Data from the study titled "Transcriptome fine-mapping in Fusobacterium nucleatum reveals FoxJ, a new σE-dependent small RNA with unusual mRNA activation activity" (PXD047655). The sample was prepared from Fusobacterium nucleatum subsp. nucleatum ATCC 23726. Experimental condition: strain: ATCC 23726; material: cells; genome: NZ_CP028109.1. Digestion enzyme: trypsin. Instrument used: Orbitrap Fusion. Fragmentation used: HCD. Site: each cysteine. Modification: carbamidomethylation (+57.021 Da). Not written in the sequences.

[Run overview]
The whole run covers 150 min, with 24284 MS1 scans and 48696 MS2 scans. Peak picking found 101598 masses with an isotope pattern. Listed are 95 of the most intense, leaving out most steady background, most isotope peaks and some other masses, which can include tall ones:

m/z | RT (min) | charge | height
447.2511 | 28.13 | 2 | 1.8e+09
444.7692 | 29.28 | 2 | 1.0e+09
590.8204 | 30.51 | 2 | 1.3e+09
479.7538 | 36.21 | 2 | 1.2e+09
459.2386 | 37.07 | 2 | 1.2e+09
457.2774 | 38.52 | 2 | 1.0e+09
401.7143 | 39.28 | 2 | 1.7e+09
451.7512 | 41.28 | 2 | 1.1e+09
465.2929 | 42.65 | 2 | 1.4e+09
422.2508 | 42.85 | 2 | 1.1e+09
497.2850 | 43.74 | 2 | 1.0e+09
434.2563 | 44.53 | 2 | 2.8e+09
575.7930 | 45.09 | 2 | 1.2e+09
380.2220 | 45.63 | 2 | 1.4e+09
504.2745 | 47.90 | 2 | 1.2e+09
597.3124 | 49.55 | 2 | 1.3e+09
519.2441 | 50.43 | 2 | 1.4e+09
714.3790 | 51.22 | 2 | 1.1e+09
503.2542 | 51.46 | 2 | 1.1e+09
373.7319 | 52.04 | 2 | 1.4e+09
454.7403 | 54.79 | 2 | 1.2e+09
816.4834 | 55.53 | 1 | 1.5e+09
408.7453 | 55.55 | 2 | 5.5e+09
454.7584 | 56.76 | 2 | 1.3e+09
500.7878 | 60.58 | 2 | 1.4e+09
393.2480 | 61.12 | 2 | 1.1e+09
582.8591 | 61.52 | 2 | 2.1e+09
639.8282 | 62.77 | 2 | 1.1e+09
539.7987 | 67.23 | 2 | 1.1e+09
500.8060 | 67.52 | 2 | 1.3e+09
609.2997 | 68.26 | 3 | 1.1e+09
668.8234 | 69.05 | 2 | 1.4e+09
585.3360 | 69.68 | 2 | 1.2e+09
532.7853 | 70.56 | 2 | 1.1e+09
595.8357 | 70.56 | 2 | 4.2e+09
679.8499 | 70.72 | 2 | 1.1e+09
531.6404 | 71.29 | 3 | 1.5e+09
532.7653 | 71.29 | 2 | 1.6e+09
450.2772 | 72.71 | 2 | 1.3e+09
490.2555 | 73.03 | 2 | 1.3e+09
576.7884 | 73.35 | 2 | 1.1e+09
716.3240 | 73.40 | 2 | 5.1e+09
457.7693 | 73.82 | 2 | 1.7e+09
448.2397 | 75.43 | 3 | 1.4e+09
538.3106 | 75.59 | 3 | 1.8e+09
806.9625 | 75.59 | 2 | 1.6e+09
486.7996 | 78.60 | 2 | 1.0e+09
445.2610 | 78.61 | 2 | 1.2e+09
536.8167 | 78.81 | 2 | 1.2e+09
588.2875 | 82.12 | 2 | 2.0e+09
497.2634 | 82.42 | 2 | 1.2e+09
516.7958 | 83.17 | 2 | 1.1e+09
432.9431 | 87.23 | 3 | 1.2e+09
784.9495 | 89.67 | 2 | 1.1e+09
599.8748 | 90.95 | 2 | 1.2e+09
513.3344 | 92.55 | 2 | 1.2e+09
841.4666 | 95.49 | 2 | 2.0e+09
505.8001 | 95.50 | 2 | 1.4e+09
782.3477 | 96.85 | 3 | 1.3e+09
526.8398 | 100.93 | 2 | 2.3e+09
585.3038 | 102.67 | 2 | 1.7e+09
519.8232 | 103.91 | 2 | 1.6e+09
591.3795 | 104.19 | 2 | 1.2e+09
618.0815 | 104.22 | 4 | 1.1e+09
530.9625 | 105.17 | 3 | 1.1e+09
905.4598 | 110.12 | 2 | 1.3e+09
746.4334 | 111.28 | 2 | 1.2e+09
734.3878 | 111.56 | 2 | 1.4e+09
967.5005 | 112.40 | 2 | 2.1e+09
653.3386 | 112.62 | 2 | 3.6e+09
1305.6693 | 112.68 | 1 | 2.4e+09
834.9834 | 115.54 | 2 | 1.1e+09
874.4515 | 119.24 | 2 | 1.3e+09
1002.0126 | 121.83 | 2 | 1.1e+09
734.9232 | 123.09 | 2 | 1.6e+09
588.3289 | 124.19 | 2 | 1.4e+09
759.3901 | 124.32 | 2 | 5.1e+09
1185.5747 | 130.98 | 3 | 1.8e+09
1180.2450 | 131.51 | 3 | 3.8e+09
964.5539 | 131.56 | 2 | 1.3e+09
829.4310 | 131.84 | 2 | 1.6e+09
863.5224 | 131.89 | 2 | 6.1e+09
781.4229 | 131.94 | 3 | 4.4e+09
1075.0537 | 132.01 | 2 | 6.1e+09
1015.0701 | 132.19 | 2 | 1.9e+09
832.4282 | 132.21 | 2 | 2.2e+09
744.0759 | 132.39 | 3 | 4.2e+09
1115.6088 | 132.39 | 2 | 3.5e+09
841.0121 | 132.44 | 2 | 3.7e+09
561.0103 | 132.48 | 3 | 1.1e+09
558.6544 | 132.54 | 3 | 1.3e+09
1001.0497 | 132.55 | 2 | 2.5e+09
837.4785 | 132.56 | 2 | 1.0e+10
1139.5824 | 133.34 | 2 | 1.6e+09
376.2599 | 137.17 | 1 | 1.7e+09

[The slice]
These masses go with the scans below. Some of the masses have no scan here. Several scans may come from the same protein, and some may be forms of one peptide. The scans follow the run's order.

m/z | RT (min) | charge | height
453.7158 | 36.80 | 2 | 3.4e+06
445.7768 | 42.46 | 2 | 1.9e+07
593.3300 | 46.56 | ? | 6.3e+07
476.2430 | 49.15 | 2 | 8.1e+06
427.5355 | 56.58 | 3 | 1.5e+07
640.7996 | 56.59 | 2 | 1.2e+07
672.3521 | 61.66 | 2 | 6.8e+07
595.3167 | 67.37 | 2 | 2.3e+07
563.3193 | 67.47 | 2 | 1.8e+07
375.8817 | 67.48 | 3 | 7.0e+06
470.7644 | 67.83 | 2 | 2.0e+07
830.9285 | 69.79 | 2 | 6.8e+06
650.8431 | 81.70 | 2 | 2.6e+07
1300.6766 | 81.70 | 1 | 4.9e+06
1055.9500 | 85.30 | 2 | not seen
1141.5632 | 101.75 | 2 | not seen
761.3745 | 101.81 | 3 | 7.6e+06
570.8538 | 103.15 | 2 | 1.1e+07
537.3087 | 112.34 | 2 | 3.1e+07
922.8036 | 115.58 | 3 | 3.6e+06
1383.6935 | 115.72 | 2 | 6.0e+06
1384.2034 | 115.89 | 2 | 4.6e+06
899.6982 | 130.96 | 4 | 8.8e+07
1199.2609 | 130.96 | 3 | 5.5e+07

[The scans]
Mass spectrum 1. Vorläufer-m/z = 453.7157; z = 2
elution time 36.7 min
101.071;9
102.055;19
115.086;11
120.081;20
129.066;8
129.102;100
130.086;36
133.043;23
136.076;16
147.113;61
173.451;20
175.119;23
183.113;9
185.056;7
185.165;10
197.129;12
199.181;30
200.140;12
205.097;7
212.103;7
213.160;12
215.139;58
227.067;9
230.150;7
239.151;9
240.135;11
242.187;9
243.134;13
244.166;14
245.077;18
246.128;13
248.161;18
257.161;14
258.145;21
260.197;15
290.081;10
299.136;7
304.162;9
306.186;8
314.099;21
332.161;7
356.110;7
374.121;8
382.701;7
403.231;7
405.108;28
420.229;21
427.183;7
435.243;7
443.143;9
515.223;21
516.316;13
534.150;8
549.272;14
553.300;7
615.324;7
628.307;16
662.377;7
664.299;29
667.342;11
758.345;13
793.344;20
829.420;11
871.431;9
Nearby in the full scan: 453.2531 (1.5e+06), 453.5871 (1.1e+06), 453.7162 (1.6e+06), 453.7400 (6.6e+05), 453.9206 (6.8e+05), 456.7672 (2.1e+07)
Assignment: LEDECIK (secure)
Source protein: Adenosylmethionine-8-amino-7-oxononanoate aminotransferase (bioA, D5RA44)
Annotation: 102.055 is Imm-E; 129.102 is y1-H2O; 130.086 is y1-NH3; 133.043 is Imm-C(cam); 147.113 is y1; 215.139 is a2; 242.187 is y2-H2O; 243.134 is b2; 260.197 is y2; 356.110 is internal EDE-H2O; 374.121 is internal EDE; 405.108 is internal DEC; 420.229 is y3; 534.150 is internal EDEC; 549.272 is y4; 664.299 is y5; 793.344 is y6

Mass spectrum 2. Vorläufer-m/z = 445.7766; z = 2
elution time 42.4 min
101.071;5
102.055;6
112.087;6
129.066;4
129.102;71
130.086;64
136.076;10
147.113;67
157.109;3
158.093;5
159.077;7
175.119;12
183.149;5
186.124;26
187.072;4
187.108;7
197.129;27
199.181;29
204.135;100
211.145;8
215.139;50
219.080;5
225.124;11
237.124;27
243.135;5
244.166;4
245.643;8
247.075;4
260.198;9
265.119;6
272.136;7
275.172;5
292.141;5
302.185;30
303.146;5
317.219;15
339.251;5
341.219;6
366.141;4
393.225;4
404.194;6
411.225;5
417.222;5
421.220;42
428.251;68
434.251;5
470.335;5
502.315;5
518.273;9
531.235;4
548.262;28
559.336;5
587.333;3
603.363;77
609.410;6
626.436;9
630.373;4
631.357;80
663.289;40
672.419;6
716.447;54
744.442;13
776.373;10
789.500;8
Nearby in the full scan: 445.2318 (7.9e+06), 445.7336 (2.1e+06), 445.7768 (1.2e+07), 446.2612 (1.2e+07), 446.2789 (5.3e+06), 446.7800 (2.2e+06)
Assignment: TYRPLIK (secure)
Source protein: Adenosylmethionine-8-amino-7-oxononanoate aminotransferase (bioA, D5RA44)
Annotation: 112.087 is Imm-R-NH3; 129.102 is y1-H2O; 130.086 is y1-NH3; 136.076 is Imm-Y; 147.113 is y1; 237.124 is a2; 260.198 is y2; 265.119 is b2; 393.225 is a3; 404.194 is b3-NH3; 421.220 is b3; 470.335 is y4; 518.273 is b4; 603.363 is a5; 609.410 is y5-NH3; 626.436 is y5; 631.357 is b5; 716.447 is a6; 744.442 is b6; 789.500 is y6
Probably co-isolated: IIDMQNR, 2+, precursor 445.23. Ions: 175.119 is y1; 417.222 is y3; 548.262 is y4; 663.289 is y5; 776.373 is y6

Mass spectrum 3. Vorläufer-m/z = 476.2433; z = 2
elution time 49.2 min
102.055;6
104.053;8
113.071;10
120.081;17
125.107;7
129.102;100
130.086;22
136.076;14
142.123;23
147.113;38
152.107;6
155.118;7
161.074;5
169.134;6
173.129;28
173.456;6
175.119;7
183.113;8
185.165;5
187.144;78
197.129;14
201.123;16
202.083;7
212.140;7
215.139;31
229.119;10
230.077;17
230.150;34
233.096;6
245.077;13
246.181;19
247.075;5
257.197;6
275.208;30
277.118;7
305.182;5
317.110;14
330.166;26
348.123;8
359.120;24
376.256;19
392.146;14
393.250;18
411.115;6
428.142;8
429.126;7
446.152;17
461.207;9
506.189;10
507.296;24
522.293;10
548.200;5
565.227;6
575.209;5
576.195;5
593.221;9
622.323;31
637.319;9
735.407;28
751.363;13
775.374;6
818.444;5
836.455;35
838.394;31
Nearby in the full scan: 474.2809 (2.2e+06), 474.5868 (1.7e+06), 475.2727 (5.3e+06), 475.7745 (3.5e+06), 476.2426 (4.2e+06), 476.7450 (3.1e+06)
Assignment: LSNDEFVK (secure)
Source protein: Adenosylmethionine-8-amino-7-oxononanoate aminotransferase (bioA, D5RA44)
Annotation: 102.055 is Imm-E; 120.081 is Imm-F; 129.102 is y1-H2O; 130.086 is y1-NH3; 147.113 is y1; 173.129 is a2; 183.113 is b2-H2O; 201.123 is b2; 246.181 is y2; 317.110 is internal SND; 359.120 is internal NDE; 392.146 is internal DEF; 393.250 is y3; 446.152 is internal SNDE; 506.189 is internal NDEF; 522.293 is y4; 637.319 is y5; 751.363 is y6; 838.394 is y7
Probably co-isolated: ITLDMTKK, 2+, precursor 475.27. Ions: 215.139 is b2; 275.208 is y2; 376.256 is y3; 507.296 is y4; 622.323 is y5; 735.407 is y6; 836.455 is y7

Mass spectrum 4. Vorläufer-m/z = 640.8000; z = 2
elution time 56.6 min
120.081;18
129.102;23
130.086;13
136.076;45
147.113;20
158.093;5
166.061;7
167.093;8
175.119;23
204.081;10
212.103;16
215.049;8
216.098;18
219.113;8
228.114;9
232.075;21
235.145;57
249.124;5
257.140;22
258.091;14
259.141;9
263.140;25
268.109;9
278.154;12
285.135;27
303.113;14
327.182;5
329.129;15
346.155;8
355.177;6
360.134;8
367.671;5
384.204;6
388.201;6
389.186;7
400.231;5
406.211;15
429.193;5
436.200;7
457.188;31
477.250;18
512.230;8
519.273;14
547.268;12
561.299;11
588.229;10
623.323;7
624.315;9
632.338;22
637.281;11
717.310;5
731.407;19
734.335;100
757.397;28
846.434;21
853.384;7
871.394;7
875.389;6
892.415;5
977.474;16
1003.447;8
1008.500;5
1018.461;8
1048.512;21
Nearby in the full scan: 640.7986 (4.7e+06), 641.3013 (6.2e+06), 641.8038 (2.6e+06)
Assignment: YVFHPCAQMK (secure)
Source protein: Adenosylmethionine-8-amino-7-oxononanoate aminotransferase (bioA, D5RA44)
Annotation: 120.081 is Imm-F; 129.102 is y1-H2O; 130.086 is y1-NH3; 136.076 is Imm-Y; 147.113 is y1; 235.145 is a2; 257.140 is internal FH-CO; 258.091 is internal PC; 263.140 is b2; 278.154 is y2; 285.135 is internal FH; 329.129 is internal PCA; 360.134 is internal CAQ; 367.671 is y6 2+; 384.204 is internal VFH; 388.201 is y3-H2O; 389.186 is y3-NH3; 406.211 is y3; 429.193 is b7-H2O 2+; 436.200 is y7 2+; 457.188 is internal PCAQ; 477.250 is y4; 519.273 is a4; 547.268 is b4; 588.229 is internal PCAQM; 637.281 is y5; 717.310 is y6-NH3; 734.335 is y6; 871.394 is y7; 875.389 is b7; 1003.447 is b8; 1018.461 is y8
Probably co-isolated: ACAMDVAGETVR, 2+, precursor 640.29. Ions: 175.119 is y1; 232.075 is b2; 303.113 is b3; 561.299 is y5; 632.338 is y6; 731.407 is y7; 846.434 is y8; 977.474 is y9; 1048.512 is y10

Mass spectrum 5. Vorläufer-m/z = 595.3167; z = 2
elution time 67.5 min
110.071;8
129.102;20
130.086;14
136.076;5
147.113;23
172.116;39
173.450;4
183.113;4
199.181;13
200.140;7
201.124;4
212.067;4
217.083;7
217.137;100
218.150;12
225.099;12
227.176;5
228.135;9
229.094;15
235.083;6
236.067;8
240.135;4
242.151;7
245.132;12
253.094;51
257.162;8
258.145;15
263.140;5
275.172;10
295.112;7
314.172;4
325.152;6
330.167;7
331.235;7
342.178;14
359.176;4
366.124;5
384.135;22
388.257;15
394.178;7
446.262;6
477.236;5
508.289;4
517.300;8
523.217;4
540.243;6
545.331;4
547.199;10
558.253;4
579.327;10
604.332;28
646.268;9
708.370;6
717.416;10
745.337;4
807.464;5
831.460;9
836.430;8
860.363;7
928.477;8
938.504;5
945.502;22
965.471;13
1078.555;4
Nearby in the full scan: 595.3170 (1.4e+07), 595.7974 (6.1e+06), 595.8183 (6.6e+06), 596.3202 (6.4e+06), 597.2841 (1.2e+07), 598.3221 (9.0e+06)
Assignment: MINNLSELQK (secure)
Source protein: Adenosylmethionine-8-amino-7-oxononanoate aminotransferase (bioA, D5RA44)
Annotation: 129.102 is y1-H2O; 130.086 is y1-NH3; 147.113 is y1; 217.137 is a2; 245.132 is b2; 257.162 is y2-H2O; 258.145 is y2-NH3; 275.172 is y2; 330.167 is internal LSE; 342.178 is internal INN; 359.176 is b3; 388.257 is y3; 517.300 is y4; 604.332 is y5; 717.416 is y6; 831.460 is y7; 928.477 is y8-NH3; 945.502 is y8
Probably co-isolated: DHMYVVDIAK, 2+, precursor 595.80. Ions: 218.150 is y2; 253.094 is b2; 331.235 is y3; 384.135 is b3; 446.262 is y4; 545.331 is y5; 547.199 is b4; 646.268 is b5; 745.337 is b6; 807.464 is y7; 860.363 is b7; 938.504 is y8

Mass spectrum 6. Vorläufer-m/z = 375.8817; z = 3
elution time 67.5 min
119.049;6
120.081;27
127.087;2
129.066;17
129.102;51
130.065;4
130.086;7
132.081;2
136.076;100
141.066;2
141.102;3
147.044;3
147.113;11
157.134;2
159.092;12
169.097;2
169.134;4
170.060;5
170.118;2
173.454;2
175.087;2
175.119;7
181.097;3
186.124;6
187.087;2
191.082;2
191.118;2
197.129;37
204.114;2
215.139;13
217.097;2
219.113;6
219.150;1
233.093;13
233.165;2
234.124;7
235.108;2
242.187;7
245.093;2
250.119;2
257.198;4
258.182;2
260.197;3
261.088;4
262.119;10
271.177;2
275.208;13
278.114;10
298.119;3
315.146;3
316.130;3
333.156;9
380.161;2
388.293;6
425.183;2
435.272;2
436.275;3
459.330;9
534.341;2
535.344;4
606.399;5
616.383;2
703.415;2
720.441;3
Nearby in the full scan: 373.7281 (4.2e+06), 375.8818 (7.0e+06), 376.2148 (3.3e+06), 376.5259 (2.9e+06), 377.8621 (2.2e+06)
Assignment: EIYNFALKK (secure)
Source protein: Adenosylmethionine-8-amino-7-oxononanoate aminotransferase (bioA, D5RA44)
Annotation: 120.081 is Imm-F; 129.102 is y1-H2O; 130.086 is y1-NH3; 136.076 is Imm-Y; 147.113 is y1; 191.118 is internal FA-CO; 215.139 is a2; 219.113 is internal FA; 234.124 is internal NF-CO; 242.187 is internal LK; 250.119 is internal YN-CO; 257.198 is y2-H2O; 258.182 is y2-NH3; 262.119 is internal NF; 275.208 is y2; 278.114 is internal YN; 333.156 is internal NFA; 388.293 is y3; 425.183 is internal YNF; 459.330 is y4; 606.399 is y5; 703.415 is y6-NH3; 720.441 is y6

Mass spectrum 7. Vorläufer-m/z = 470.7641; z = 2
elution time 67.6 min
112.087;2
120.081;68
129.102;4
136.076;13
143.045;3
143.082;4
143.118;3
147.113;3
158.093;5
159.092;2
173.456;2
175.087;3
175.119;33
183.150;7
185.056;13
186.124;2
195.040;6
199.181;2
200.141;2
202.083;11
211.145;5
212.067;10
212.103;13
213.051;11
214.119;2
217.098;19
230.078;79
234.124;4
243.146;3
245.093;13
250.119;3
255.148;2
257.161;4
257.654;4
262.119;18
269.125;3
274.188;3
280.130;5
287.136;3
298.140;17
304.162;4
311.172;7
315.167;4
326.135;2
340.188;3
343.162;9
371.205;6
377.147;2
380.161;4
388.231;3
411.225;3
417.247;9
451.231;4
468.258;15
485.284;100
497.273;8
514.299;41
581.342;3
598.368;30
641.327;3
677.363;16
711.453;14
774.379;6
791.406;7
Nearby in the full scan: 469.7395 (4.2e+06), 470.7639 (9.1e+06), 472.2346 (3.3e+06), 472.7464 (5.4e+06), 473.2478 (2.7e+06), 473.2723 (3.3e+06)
Assignment: DNLLPNVR (secure)
Source protein: Adenosylmethionine-8-amino-7-oxononanoate aminotransferase (bioA, D5RA44)
Annotation: 112.087 is Imm-R-NH3; 158.093 is y1-NH3; 175.119 is y1; 183.150 is internal LP-CO; 186.124 is internal NV-CO; 202.083 is a2; 211.145 is internal LP; 212.067 is b2-H2O; 212.103 is internal PN; 213.051 is b2-NH3; 214.119 is internal NV; 230.078 is b2; 243.146 is y4 2+; 257.161 is y2-NH3; 274.188 is y2; 311.172 is internal PNV; 315.167 is a3; 326.135 is b3-NH3; 343.162 is b3; 371.205 is y3-NH3; 388.231 is y3; 468.258 is y4-NH3; 485.284 is y4; 581.342 is y5-NH3; 598.368 is y5; 711.453 is y6

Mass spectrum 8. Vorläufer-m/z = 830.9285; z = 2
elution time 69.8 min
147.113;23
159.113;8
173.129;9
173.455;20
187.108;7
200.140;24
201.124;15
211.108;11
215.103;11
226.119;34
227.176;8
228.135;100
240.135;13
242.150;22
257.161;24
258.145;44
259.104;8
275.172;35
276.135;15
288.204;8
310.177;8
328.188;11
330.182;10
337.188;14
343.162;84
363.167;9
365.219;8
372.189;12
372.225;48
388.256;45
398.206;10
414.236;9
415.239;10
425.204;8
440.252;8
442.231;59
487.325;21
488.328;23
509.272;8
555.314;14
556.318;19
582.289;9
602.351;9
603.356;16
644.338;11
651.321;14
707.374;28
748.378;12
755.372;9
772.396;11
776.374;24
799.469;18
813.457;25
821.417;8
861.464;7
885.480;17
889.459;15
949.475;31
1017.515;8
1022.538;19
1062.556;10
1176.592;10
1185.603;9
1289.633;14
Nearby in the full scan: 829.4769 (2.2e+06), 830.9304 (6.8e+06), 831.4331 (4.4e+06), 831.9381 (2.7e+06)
Assignment: LSFQYHLQTGNPQK (secure)
Source protein: Adenosylmethionine-8-amino-7-oxononanoate aminotransferase (bioA, D5RA44)
Annotation: 147.113 is y1; 173.129 is a2; 201.124 is b2; 257.161 is y2-H2O; 258.145 is y2-NH3; 275.172 is y2; 330.182 is b3-H2O; 363.167 is internal SFQ; 372.225 is y3; 644.338 is y6; 748.378 is a6; 755.372 is y7-NH3; 772.396 is y7; 776.374 is b6; 861.464 is a7; 885.480 is y8; 889.459 is b7; 1017.515 is b8; 1022.538 is y9; 1185.603 is y10; 1289.633 is b11
Probably co-isolated: LSGNLNIGANPTAQYK, 2+, precursor 830.94. Ions: 310.177 is y2; 372.189 is b4; 509.272 is y4; 707.374 is y6; 821.417 is y7; 949.475 is y9; 1062.556 is y10

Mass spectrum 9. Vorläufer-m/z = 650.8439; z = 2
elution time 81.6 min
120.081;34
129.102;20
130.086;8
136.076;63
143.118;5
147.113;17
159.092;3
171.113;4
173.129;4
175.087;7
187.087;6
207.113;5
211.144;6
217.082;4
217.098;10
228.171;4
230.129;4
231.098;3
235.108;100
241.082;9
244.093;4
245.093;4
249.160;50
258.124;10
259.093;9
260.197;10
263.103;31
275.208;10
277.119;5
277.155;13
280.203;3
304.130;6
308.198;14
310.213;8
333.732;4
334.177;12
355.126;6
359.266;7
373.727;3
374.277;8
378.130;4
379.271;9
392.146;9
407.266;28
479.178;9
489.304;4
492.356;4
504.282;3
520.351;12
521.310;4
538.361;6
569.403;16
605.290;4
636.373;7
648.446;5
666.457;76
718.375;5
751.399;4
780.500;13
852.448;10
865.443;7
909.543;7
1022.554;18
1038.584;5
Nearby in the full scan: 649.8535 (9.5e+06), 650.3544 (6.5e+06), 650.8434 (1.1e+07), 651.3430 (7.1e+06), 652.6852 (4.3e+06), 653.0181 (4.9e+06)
Assignment: DFEENPPLVIK (secure)
Source protein: Adenosylmethionine-8-amino-7-oxononanoate aminotransferase (bioA, D5RA44)
Annotation: 120.081 is Imm-F; 129.102 is y1-H2O; 130.086 is y1-NH3; 147.113 is y1; 211.144 is internal PL; 231.098 is internal EE-CO; 235.108 is a2; 241.082 is internal EE-H2O; 244.093 is internal EN; 245.093 is b2-H2O; 259.093 is internal EE; 260.197 is y2; 263.103 is b2; 277.119 is internal FE; 308.198 is internal PPL; 310.213 is internal PLV; 333.732 is y6 2+; 359.266 is y3; 392.146 is b3; 407.266 is internal PPLV; 520.351 is internal PPLVI; 569.403 is y5; 666.457 is y6; 780.500 is y7; 909.543 is y8; 1038.584 is y9
Probably co-isolated: YLGLTDFDVKK, 2+, precursor 649.85. Ions: 275.208 is y2; 277.155 is b2; 334.177 is b3; 374.277 is y3; 489.304 is y4; 636.373 is y5; 751.399 is y6; 852.448 is y7; 1022.554 is y9

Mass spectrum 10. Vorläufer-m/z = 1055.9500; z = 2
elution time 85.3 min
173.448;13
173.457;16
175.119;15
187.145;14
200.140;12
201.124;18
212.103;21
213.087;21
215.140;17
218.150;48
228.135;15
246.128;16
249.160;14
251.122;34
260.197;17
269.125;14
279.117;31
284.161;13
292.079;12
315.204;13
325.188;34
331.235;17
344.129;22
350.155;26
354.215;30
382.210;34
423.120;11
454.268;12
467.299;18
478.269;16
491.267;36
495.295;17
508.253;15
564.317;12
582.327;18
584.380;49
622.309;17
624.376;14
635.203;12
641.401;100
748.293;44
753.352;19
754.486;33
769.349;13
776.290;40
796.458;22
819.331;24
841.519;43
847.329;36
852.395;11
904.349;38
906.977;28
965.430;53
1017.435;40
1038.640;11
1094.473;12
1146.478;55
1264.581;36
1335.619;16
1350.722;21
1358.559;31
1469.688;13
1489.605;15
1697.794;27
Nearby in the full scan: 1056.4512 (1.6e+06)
Assignment: MFACEHAGIEPDMMCIAK (secure)
Source protein: Adenosylmethionine-8-amino-7-oxononanoate aminotransferase (bioA, D5RA44)
Annotation: 200.140 is y2-H2O; 201.124 is y2-NH3; 218.150 is y2; 251.122 is a2; 279.117 is b2; 331.235 is y3; 344.129 is internal PDM; 350.155 is b3; 423.120 is internal MMC; 491.267 is y4; 622.309 is y5; 635.203 is internal PDMMC; 748.293 is a6; 753.352 is y6; 776.290 is b6; 819.331 is a7; 847.329 is b7; 904.349 is b8; 965.430 is y8; 1017.435 is b9; 1094.473 is y9; 1146.478 is b10; 1264.581 is y11; 1335.619 is y12; 1358.559 is b12; 1489.605 is b13

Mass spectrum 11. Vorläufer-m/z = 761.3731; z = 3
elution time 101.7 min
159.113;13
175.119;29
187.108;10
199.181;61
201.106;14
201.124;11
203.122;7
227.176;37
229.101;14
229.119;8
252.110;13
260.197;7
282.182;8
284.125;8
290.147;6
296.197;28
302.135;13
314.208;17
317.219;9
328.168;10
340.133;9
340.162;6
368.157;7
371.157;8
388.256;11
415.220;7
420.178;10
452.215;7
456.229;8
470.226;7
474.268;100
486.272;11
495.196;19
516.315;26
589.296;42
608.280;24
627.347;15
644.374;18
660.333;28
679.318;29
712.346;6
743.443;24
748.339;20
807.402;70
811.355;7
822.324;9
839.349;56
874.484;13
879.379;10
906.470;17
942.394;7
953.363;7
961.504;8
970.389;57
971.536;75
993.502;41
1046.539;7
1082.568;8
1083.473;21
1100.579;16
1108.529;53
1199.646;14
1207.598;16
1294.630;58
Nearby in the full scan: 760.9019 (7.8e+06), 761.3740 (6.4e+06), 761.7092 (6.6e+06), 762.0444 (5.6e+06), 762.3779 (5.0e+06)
Assignment: NHNEIACMIVEPMVQGAAGIK (secure)
Source protein: Adenosylmethionine-8-amino-7-oxononanoate aminotransferase (bioA, D5RA44)
Annotation: 159.113 is y3 2+; 252.110 is b2; 260.197 is y2; 317.219 is y3; 328.168 is internal PMV; 340.162 is b6 2+; 388.256 is y4; 420.178 is b7 2+; 456.229 is internal PMVQ; 486.272 is y10 2+; 495.196 is b4; 516.315 is y6; 608.280 is b5; 627.347 is y7-NH3; 644.374 is y7; 679.318 is b6; 743.443 is y8; 811.355 is a7; 822.324 is b7-NH3; 839.349 is b7; 874.484 is y9; 942.394 is a8; 953.363 is b8-NH3; 970.389 is b8; 971.536 is y10; 1082.568 is y11-H2O; 1083.473 is b9; 1100.579 is y11; 1199.646 is y12

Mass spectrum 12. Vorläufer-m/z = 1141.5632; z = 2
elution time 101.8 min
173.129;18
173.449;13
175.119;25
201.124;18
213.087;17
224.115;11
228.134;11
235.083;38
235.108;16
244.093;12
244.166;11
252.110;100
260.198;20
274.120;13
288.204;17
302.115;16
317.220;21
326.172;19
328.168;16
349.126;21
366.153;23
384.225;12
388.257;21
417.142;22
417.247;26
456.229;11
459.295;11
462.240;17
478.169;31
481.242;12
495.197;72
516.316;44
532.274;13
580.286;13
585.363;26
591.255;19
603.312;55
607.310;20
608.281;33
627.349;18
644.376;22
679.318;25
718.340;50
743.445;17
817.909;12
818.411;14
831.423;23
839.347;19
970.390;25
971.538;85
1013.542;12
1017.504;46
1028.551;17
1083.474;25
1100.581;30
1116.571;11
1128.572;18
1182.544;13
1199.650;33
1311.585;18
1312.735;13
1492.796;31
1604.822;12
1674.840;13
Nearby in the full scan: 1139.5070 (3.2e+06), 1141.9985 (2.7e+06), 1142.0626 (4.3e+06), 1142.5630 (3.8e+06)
Same neutral mass as scan 11, at another charge and at about the same time. Recurring here: that scan's y3, y4, y6, y7, y8, y10, y11 and y12.
Assignment: NHNEIACMIVEPMVQGAAGIK (secure)
Source protein: Adenosylmethionine-8-amino-7-oxononanoate aminotransferase (bioA, D5RA44)
Annotation: 224.115 is a2; 228.134 is internal VQ; 235.083 is b2-NH3; 244.093 is internal NE; 252.110 is b2; 260.198 is y2; 317.220 is y3; 326.172 is internal VEP; 328.168 is internal PMV; 349.126 is b3-NH3; 366.153 is b3; 388.257 is y4; 456.229 is internal PMVQ; 459.295 is y5; 478.169 is b4-NH3; 495.197 is b4; 516.316 is y6; 580.286 is a5; 591.255 is b5-NH3; 608.281 is b5; 627.349 is y7-NH3; 644.376 is y7; 679.318 is b6; 743.445 is y8; 839.347 is b7; 970.390 is b8; 971.538 is y10; 1083.474 is b9; 1100.581 is y11; 1182.544 is b10; 1199.650 is y12; 1311.585 is b11; 1312.735 is y13; 1674.840 is y16

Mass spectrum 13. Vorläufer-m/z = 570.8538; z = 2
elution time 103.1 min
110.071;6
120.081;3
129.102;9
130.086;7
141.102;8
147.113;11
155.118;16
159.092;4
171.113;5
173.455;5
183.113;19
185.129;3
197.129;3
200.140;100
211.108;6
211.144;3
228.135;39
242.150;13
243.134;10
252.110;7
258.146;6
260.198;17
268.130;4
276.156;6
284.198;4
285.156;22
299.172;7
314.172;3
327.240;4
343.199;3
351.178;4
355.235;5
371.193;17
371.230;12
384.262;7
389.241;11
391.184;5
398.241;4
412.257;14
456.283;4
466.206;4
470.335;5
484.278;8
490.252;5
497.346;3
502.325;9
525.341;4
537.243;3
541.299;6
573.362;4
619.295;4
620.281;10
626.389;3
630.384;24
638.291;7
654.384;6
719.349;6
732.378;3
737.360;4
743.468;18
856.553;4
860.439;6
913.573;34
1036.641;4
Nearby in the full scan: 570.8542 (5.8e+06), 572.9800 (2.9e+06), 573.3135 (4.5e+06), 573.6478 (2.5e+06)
Assignment: NIGLIGAIELK (secure)
Source protein: Adenosylmethionine-8-amino-7-oxononanoate aminotransferase (bioA, D5RA44)
Annotation: 129.102 is y1-H2O; 130.086 is y1-NH3; 147.113 is y1; 171.113 is internal IG; 185.129 is internal AI; 200.140 is a2; 211.108 is b2-NH3; 228.135 is b2; 242.150 is internal IGA; 243.134 is internal IE; 260.198 is y2; 268.130 is b3-NH3; 284.198 is internal IGL; 285.156 is b3; 314.172 is internal AIE; 355.235 is internal LIGA; 371.193 is internal GAIE; 371.230 is y3-H2O; 389.241 is y3; 398.241 is b4; 502.325 is y4; 573.362 is y5; 630.384 is y6; 743.468 is y7; 856.553 is y8; 913.573 is y9

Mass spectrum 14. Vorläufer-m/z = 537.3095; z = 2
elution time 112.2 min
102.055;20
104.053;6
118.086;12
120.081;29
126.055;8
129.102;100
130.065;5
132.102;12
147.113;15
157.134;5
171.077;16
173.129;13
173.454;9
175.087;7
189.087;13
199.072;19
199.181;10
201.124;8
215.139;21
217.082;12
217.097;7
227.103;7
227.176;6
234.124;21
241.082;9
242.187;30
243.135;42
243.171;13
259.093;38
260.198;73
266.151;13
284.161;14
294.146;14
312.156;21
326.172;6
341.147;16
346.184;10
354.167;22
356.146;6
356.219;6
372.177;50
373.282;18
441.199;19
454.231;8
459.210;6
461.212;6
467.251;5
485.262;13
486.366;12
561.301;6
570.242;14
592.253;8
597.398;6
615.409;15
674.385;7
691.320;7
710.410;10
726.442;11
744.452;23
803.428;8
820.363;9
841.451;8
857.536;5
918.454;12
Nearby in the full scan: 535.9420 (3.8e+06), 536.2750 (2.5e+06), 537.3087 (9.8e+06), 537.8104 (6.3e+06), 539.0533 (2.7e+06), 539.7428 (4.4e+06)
Assignment: ESIEELLKI (uncertain) / ESIEEILKI (uncertain)
Source protein: Adenosylmethionine-8-amino-7-oxononanoate aminotransferase (bioA, D5RA44)
Annotation for the leading candidate: 102.055 is a1; 132.102 is y1; 189.087 is a2; 199.072 is b2-H2O; 217.082 is b2; 242.187 is y2-H2O; 243.171 is y2-NH3; 260.198 is y2; 312.156 is b3-H2O; 354.167 is internal IEE-H2O; 356.219 is internal ELL; 372.177 is internal IEE; 373.282 is y3; 441.199 is b4-H2O; 459.210 is b4; 485.262 is internal IEEL; 486.366 is y4; 570.242 is b5-H2O; 597.398 is y5-H2O; 615.409 is y5; 726.442 is y6-H2O; 744.452 is y6; 857.536 is y7
Probably co-isolated: NFLEALDELEREK, 3+, precursor 535.94. Ions: 147.113 is y1; 561.301 is y4; 674.385 is y5; 803.428 is y6; 918.454 is y7

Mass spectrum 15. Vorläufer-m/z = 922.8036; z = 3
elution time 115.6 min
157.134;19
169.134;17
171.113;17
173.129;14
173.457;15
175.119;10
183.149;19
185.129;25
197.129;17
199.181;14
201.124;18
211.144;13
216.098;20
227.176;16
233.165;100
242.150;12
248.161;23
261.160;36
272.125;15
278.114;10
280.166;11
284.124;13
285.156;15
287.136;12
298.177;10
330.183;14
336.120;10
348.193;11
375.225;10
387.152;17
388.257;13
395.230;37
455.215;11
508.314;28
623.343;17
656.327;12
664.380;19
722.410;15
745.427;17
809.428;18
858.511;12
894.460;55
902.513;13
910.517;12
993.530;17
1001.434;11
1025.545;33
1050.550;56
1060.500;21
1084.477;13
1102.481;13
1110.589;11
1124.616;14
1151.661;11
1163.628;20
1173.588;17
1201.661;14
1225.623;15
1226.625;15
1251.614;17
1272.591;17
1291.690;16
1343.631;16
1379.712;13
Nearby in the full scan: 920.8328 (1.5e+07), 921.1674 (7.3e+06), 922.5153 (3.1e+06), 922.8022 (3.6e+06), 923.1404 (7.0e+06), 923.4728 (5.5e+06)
Assignment: FISLENAYHGETIGALGVGDVDIFTK (probable)
Source protein: Adenosylmethionine-8-amino-7-oxononanoate aminotransferase (bioA, D5RA44)
Annotation: 157.134 is internal AL-CO; 171.113 is internal IG; 173.129 is internal IS-CO; 185.129 is internal AL; 201.124 is internal IS; 233.165 is a2; 242.150 is internal IGA; 248.161 is y2; 261.160 is b2; 272.125 is internal VGD; 330.183 is b3-H2O; 348.193 is b3; 387.152 is internal GDVD; 395.230 is y3; 508.314 is y4; 623.343 is y5; 722.410 is y6; 809.428 is y16-NH3 2+; 894.460 is y8; 993.530 is y9; 1050.550 is y10; 1163.628 is y11; 1251.614 is b24-NH3 2+; 1291.690 is y13

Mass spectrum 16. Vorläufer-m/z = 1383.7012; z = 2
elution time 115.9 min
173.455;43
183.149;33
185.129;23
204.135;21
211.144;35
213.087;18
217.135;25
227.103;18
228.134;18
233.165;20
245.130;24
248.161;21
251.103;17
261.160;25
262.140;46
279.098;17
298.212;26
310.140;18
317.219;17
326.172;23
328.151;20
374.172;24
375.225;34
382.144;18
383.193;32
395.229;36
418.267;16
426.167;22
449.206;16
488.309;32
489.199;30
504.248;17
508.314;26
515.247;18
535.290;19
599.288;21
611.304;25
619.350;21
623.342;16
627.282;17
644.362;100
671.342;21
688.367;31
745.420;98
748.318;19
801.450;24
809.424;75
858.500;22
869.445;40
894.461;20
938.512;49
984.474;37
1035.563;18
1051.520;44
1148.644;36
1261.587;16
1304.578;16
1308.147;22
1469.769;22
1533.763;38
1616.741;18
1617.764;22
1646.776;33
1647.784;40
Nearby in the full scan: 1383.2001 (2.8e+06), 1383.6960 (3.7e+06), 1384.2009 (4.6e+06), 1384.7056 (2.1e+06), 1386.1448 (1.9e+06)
The same neutral mass as scan 15, in a different charge state and at about the same time. Shared peaks include scan 15's b2, y2, y3, y4, y5 and y8.
Assignment: FISLENAYHGETIGALGVGDVDIFTK (probable)
Source protein: Adenosylmethionine-8-amino-7-oxononanoate aminotransferase (bioA, D5RA44)
Annotation: 233.165 is a2; 248.161 is y2; 261.160 is b2; 395.229 is y3; 508.314 is y4; 623.342 is y5; 809.424 is y16-NH3 2+; 894.461 is y8; 1261.587 is b11
Probably co-isolated: LALFENIHPIPEGVSYNSYMLLDK, 2+, precursor 1382.20. Ions: 185.129 is b2; 262.140 is y2; 298.212 is b3; 375.225 is y3; 488.309 is y4; 619.350 is y5; 688.367 is b6; 801.450 is b7; 869.445 is y7; 938.512 is b8; 1035.563 is b9; 1148.644 is b10

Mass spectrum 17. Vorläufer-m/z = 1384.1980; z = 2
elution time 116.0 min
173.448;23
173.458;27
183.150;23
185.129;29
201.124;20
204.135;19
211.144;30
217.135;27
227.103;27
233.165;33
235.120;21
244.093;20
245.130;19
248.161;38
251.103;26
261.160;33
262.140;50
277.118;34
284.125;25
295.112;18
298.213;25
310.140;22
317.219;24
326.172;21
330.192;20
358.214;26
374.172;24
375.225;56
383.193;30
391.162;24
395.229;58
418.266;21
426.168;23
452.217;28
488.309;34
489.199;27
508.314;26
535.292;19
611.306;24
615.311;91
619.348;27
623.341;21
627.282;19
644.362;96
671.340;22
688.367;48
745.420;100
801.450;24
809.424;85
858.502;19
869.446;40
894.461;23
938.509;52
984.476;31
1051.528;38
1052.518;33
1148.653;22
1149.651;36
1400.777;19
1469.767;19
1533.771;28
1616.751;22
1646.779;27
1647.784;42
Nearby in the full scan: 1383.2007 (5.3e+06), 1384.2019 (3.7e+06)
Assignment: FISLEN(deam)AYHGETIGALGVGDVDIFTK (uncertain) / FISLENAYHGETIGALGVGDVDIFTK with an M+1 precursor (outside chance)
Source protein: Adenosylmethionine-8-amino-7-oxononanoate aminotransferase (bioA, D5RA44), if the peptide is right
Annotation for the leading candidate: 233.165 is a2; 248.161 is y2; 261.160 is b2; 395.229 is y3; 508.314 is y4; 623.341 is y5; 809.424 is y16-NH3 2+; 894.461 is y8

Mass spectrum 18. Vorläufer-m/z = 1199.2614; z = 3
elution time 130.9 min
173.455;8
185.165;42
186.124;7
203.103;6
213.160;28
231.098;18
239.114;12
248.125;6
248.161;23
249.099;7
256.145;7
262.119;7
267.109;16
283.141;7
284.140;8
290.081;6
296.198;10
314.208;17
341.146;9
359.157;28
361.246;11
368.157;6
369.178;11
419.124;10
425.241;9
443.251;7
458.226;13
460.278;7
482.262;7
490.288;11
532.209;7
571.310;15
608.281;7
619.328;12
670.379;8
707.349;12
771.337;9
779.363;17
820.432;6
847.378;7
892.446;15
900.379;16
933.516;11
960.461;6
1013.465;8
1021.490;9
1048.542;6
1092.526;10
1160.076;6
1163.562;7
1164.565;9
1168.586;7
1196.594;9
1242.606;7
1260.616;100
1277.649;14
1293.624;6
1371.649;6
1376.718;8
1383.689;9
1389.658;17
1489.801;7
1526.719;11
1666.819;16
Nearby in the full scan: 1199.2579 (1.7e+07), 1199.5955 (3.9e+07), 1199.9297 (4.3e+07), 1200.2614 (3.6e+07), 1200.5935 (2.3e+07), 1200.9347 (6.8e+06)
Assignment: VITEQVNNLEHVIFANFTHEPAAELCEELTK (secure)
Source protein: Adenosylmethionine-8-amino-7-oxononanoate aminotransferase (bioA, D5RA44)
Annotation: 185.165 is a2; 203.103 is internal TE-CO; 213.160 is b2; 231.098 is internal TE; 239.114 is internal TH; 248.161 is y2; 249.099 is internal EH-H2O; 262.119 is internal NF; 267.109 is internal EH; 290.081 is internal CE; 296.198 is b3-H2O; 314.208 is b3; 341.146 is internal TEQ-H2O; 359.157 is internal TEQ; 361.246 is y3; 368.157 is internal THE; 369.178 is internal EPAA; 419.124 is internal CEE; 425.241 is b4-H2O; 443.251 is b4; 458.226 is internal TEQV; 482.262 is internal PAAEL; 490.288 is y4; 532.209 is internal ELCE; 571.310 is b5; 619.328 is y5; 670.379 is b6; 779.363 is y6; 892.446 is y7; 1021.490 is y8; 1092.526 is y9; 1160.076 is y20 2+; 1163.562 is y10; 1164.565 is y10 13C; 1168.586 is b20 2+; 1242.606 is y11-H2O; 1260.616 is y11; 1277.649 is b11; 1371.649 is y12-H2O; 1376.718 is b12; 1389.658 is y12; 1489.801 is b13; 1526.719 is y13

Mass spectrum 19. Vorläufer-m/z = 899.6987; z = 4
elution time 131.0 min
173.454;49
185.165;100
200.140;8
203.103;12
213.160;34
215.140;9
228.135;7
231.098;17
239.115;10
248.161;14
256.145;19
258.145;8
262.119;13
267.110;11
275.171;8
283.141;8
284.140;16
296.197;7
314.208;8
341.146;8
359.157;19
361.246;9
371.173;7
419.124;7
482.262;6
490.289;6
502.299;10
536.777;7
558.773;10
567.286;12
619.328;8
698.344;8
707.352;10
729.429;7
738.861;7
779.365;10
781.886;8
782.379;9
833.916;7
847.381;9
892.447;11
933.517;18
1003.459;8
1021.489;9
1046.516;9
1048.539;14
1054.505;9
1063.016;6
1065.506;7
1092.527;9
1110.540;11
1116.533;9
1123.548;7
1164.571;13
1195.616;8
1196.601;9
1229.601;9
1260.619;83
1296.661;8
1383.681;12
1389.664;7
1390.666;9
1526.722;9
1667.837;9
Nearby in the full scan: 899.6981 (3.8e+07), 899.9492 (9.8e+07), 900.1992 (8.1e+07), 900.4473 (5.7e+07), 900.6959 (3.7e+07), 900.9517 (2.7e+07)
Same neutral mass as scan 18, at another charge and at about the same time. The peaks in common include that scan's y5, y6, y7, y8, y9, y11, y12 and y13.
Assignment: VITEQVNNLEHVIFANFTHEPAAELCEELTK (probable)
Source protein: Adenosylmethionine-8-amino-7-oxononanoate aminotransferase (bioA, D5RA44)
Annotation: 185.165 is a2; 200.140 is internal QV-CO; 203.103 is internal TE-CO; 213.160 is b2; 215.140 is internal IT; 228.135 is internal QV; 231.098 is internal TE; 239.115 is internal TH; 248.161 is y2; 262.119 is internal NF; 267.110 is internal EH; 296.197 is b3-H2O; 314.208 is b3; 341.146 is internal TEQ-H2O; 359.157 is internal TEQ; 361.246 is y3; 419.124 is internal CEE; 482.262 is internal PAAEL; 490.289 is y4; 619.328 is y5; 779.365 is y6; 892.447 is y7; 1021.489 is y8; 1092.527 is y9; 1110.540 is y19 2+; 1260.619 is y11; 1389.664 is y12; 1390.666 is y12 13C; 1526.722 is y13

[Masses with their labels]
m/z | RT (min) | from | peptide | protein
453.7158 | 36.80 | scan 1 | LEDECIK | bioA
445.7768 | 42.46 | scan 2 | TYRPLIK | bioA
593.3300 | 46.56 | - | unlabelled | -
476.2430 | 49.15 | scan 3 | LSNDEFVK | bioA
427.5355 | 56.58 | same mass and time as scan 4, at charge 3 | YVFHPCAQMK | bioA
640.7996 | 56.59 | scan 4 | YVFHPCAQMK | bioA
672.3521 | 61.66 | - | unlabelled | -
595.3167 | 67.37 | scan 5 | MINNLSELQK | bioA
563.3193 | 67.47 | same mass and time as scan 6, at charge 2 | EIYNFALKK | bioA
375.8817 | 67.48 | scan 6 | EIYNFALKK | bioA
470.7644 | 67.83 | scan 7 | DNLLPNVR | bioA
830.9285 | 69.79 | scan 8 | LSFQYHLQTGNPQK | bioA
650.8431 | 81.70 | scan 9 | DFEENPPLVIK | bioA
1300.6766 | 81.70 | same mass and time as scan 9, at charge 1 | DFEENPPLVIK | bioA
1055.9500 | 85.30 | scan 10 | MFACEHAGIEPDMMCIAK | bioA
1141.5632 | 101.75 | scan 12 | NHNEIACMIVEPMVQGAAGIK | bioA
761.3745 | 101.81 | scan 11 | NHNEIACMIVEPMVQGAAGIK | bioA
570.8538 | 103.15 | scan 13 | NIGLIGAIELK | bioA
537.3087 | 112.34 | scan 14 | ESIEELLKI (I or L uncertain) | bioA
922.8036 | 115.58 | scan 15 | FISLENAYHGETIGALGVGDVDIFTK | bioA
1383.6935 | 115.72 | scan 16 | FISLENAYHGETIGALGVGDVDIFTK | bioA
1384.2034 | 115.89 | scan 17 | FISLEN(deam)AYHGETIGALGVGDVDIFTK (only a guess) | bioA, if the peptide is right
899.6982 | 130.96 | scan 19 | VITEQVNNLEHVIFANFTHEPAAELCEELTK | bioA
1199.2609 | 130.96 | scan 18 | VITEQVNNLEHVIFANFTHEPAAELCEELTK | bioA

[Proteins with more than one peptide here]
- Scans 1, 2, 3, 4, 5, 6, 7, 8, 9, 10, 11, 12, 13, 14, 15, 16, 18 and 19: 15 peptides of Adenosylmethionine-8-amino-7-oxononanoate aminotransferase (bioA, D5RA44). These scans cover residues 1-10, 15-35, 72-102, 127-140, 143-175, 189-203, 212-232, 268-285, 375-393, 397-405 and 438-446 of its 446 residues. Scan 17 may belong here too.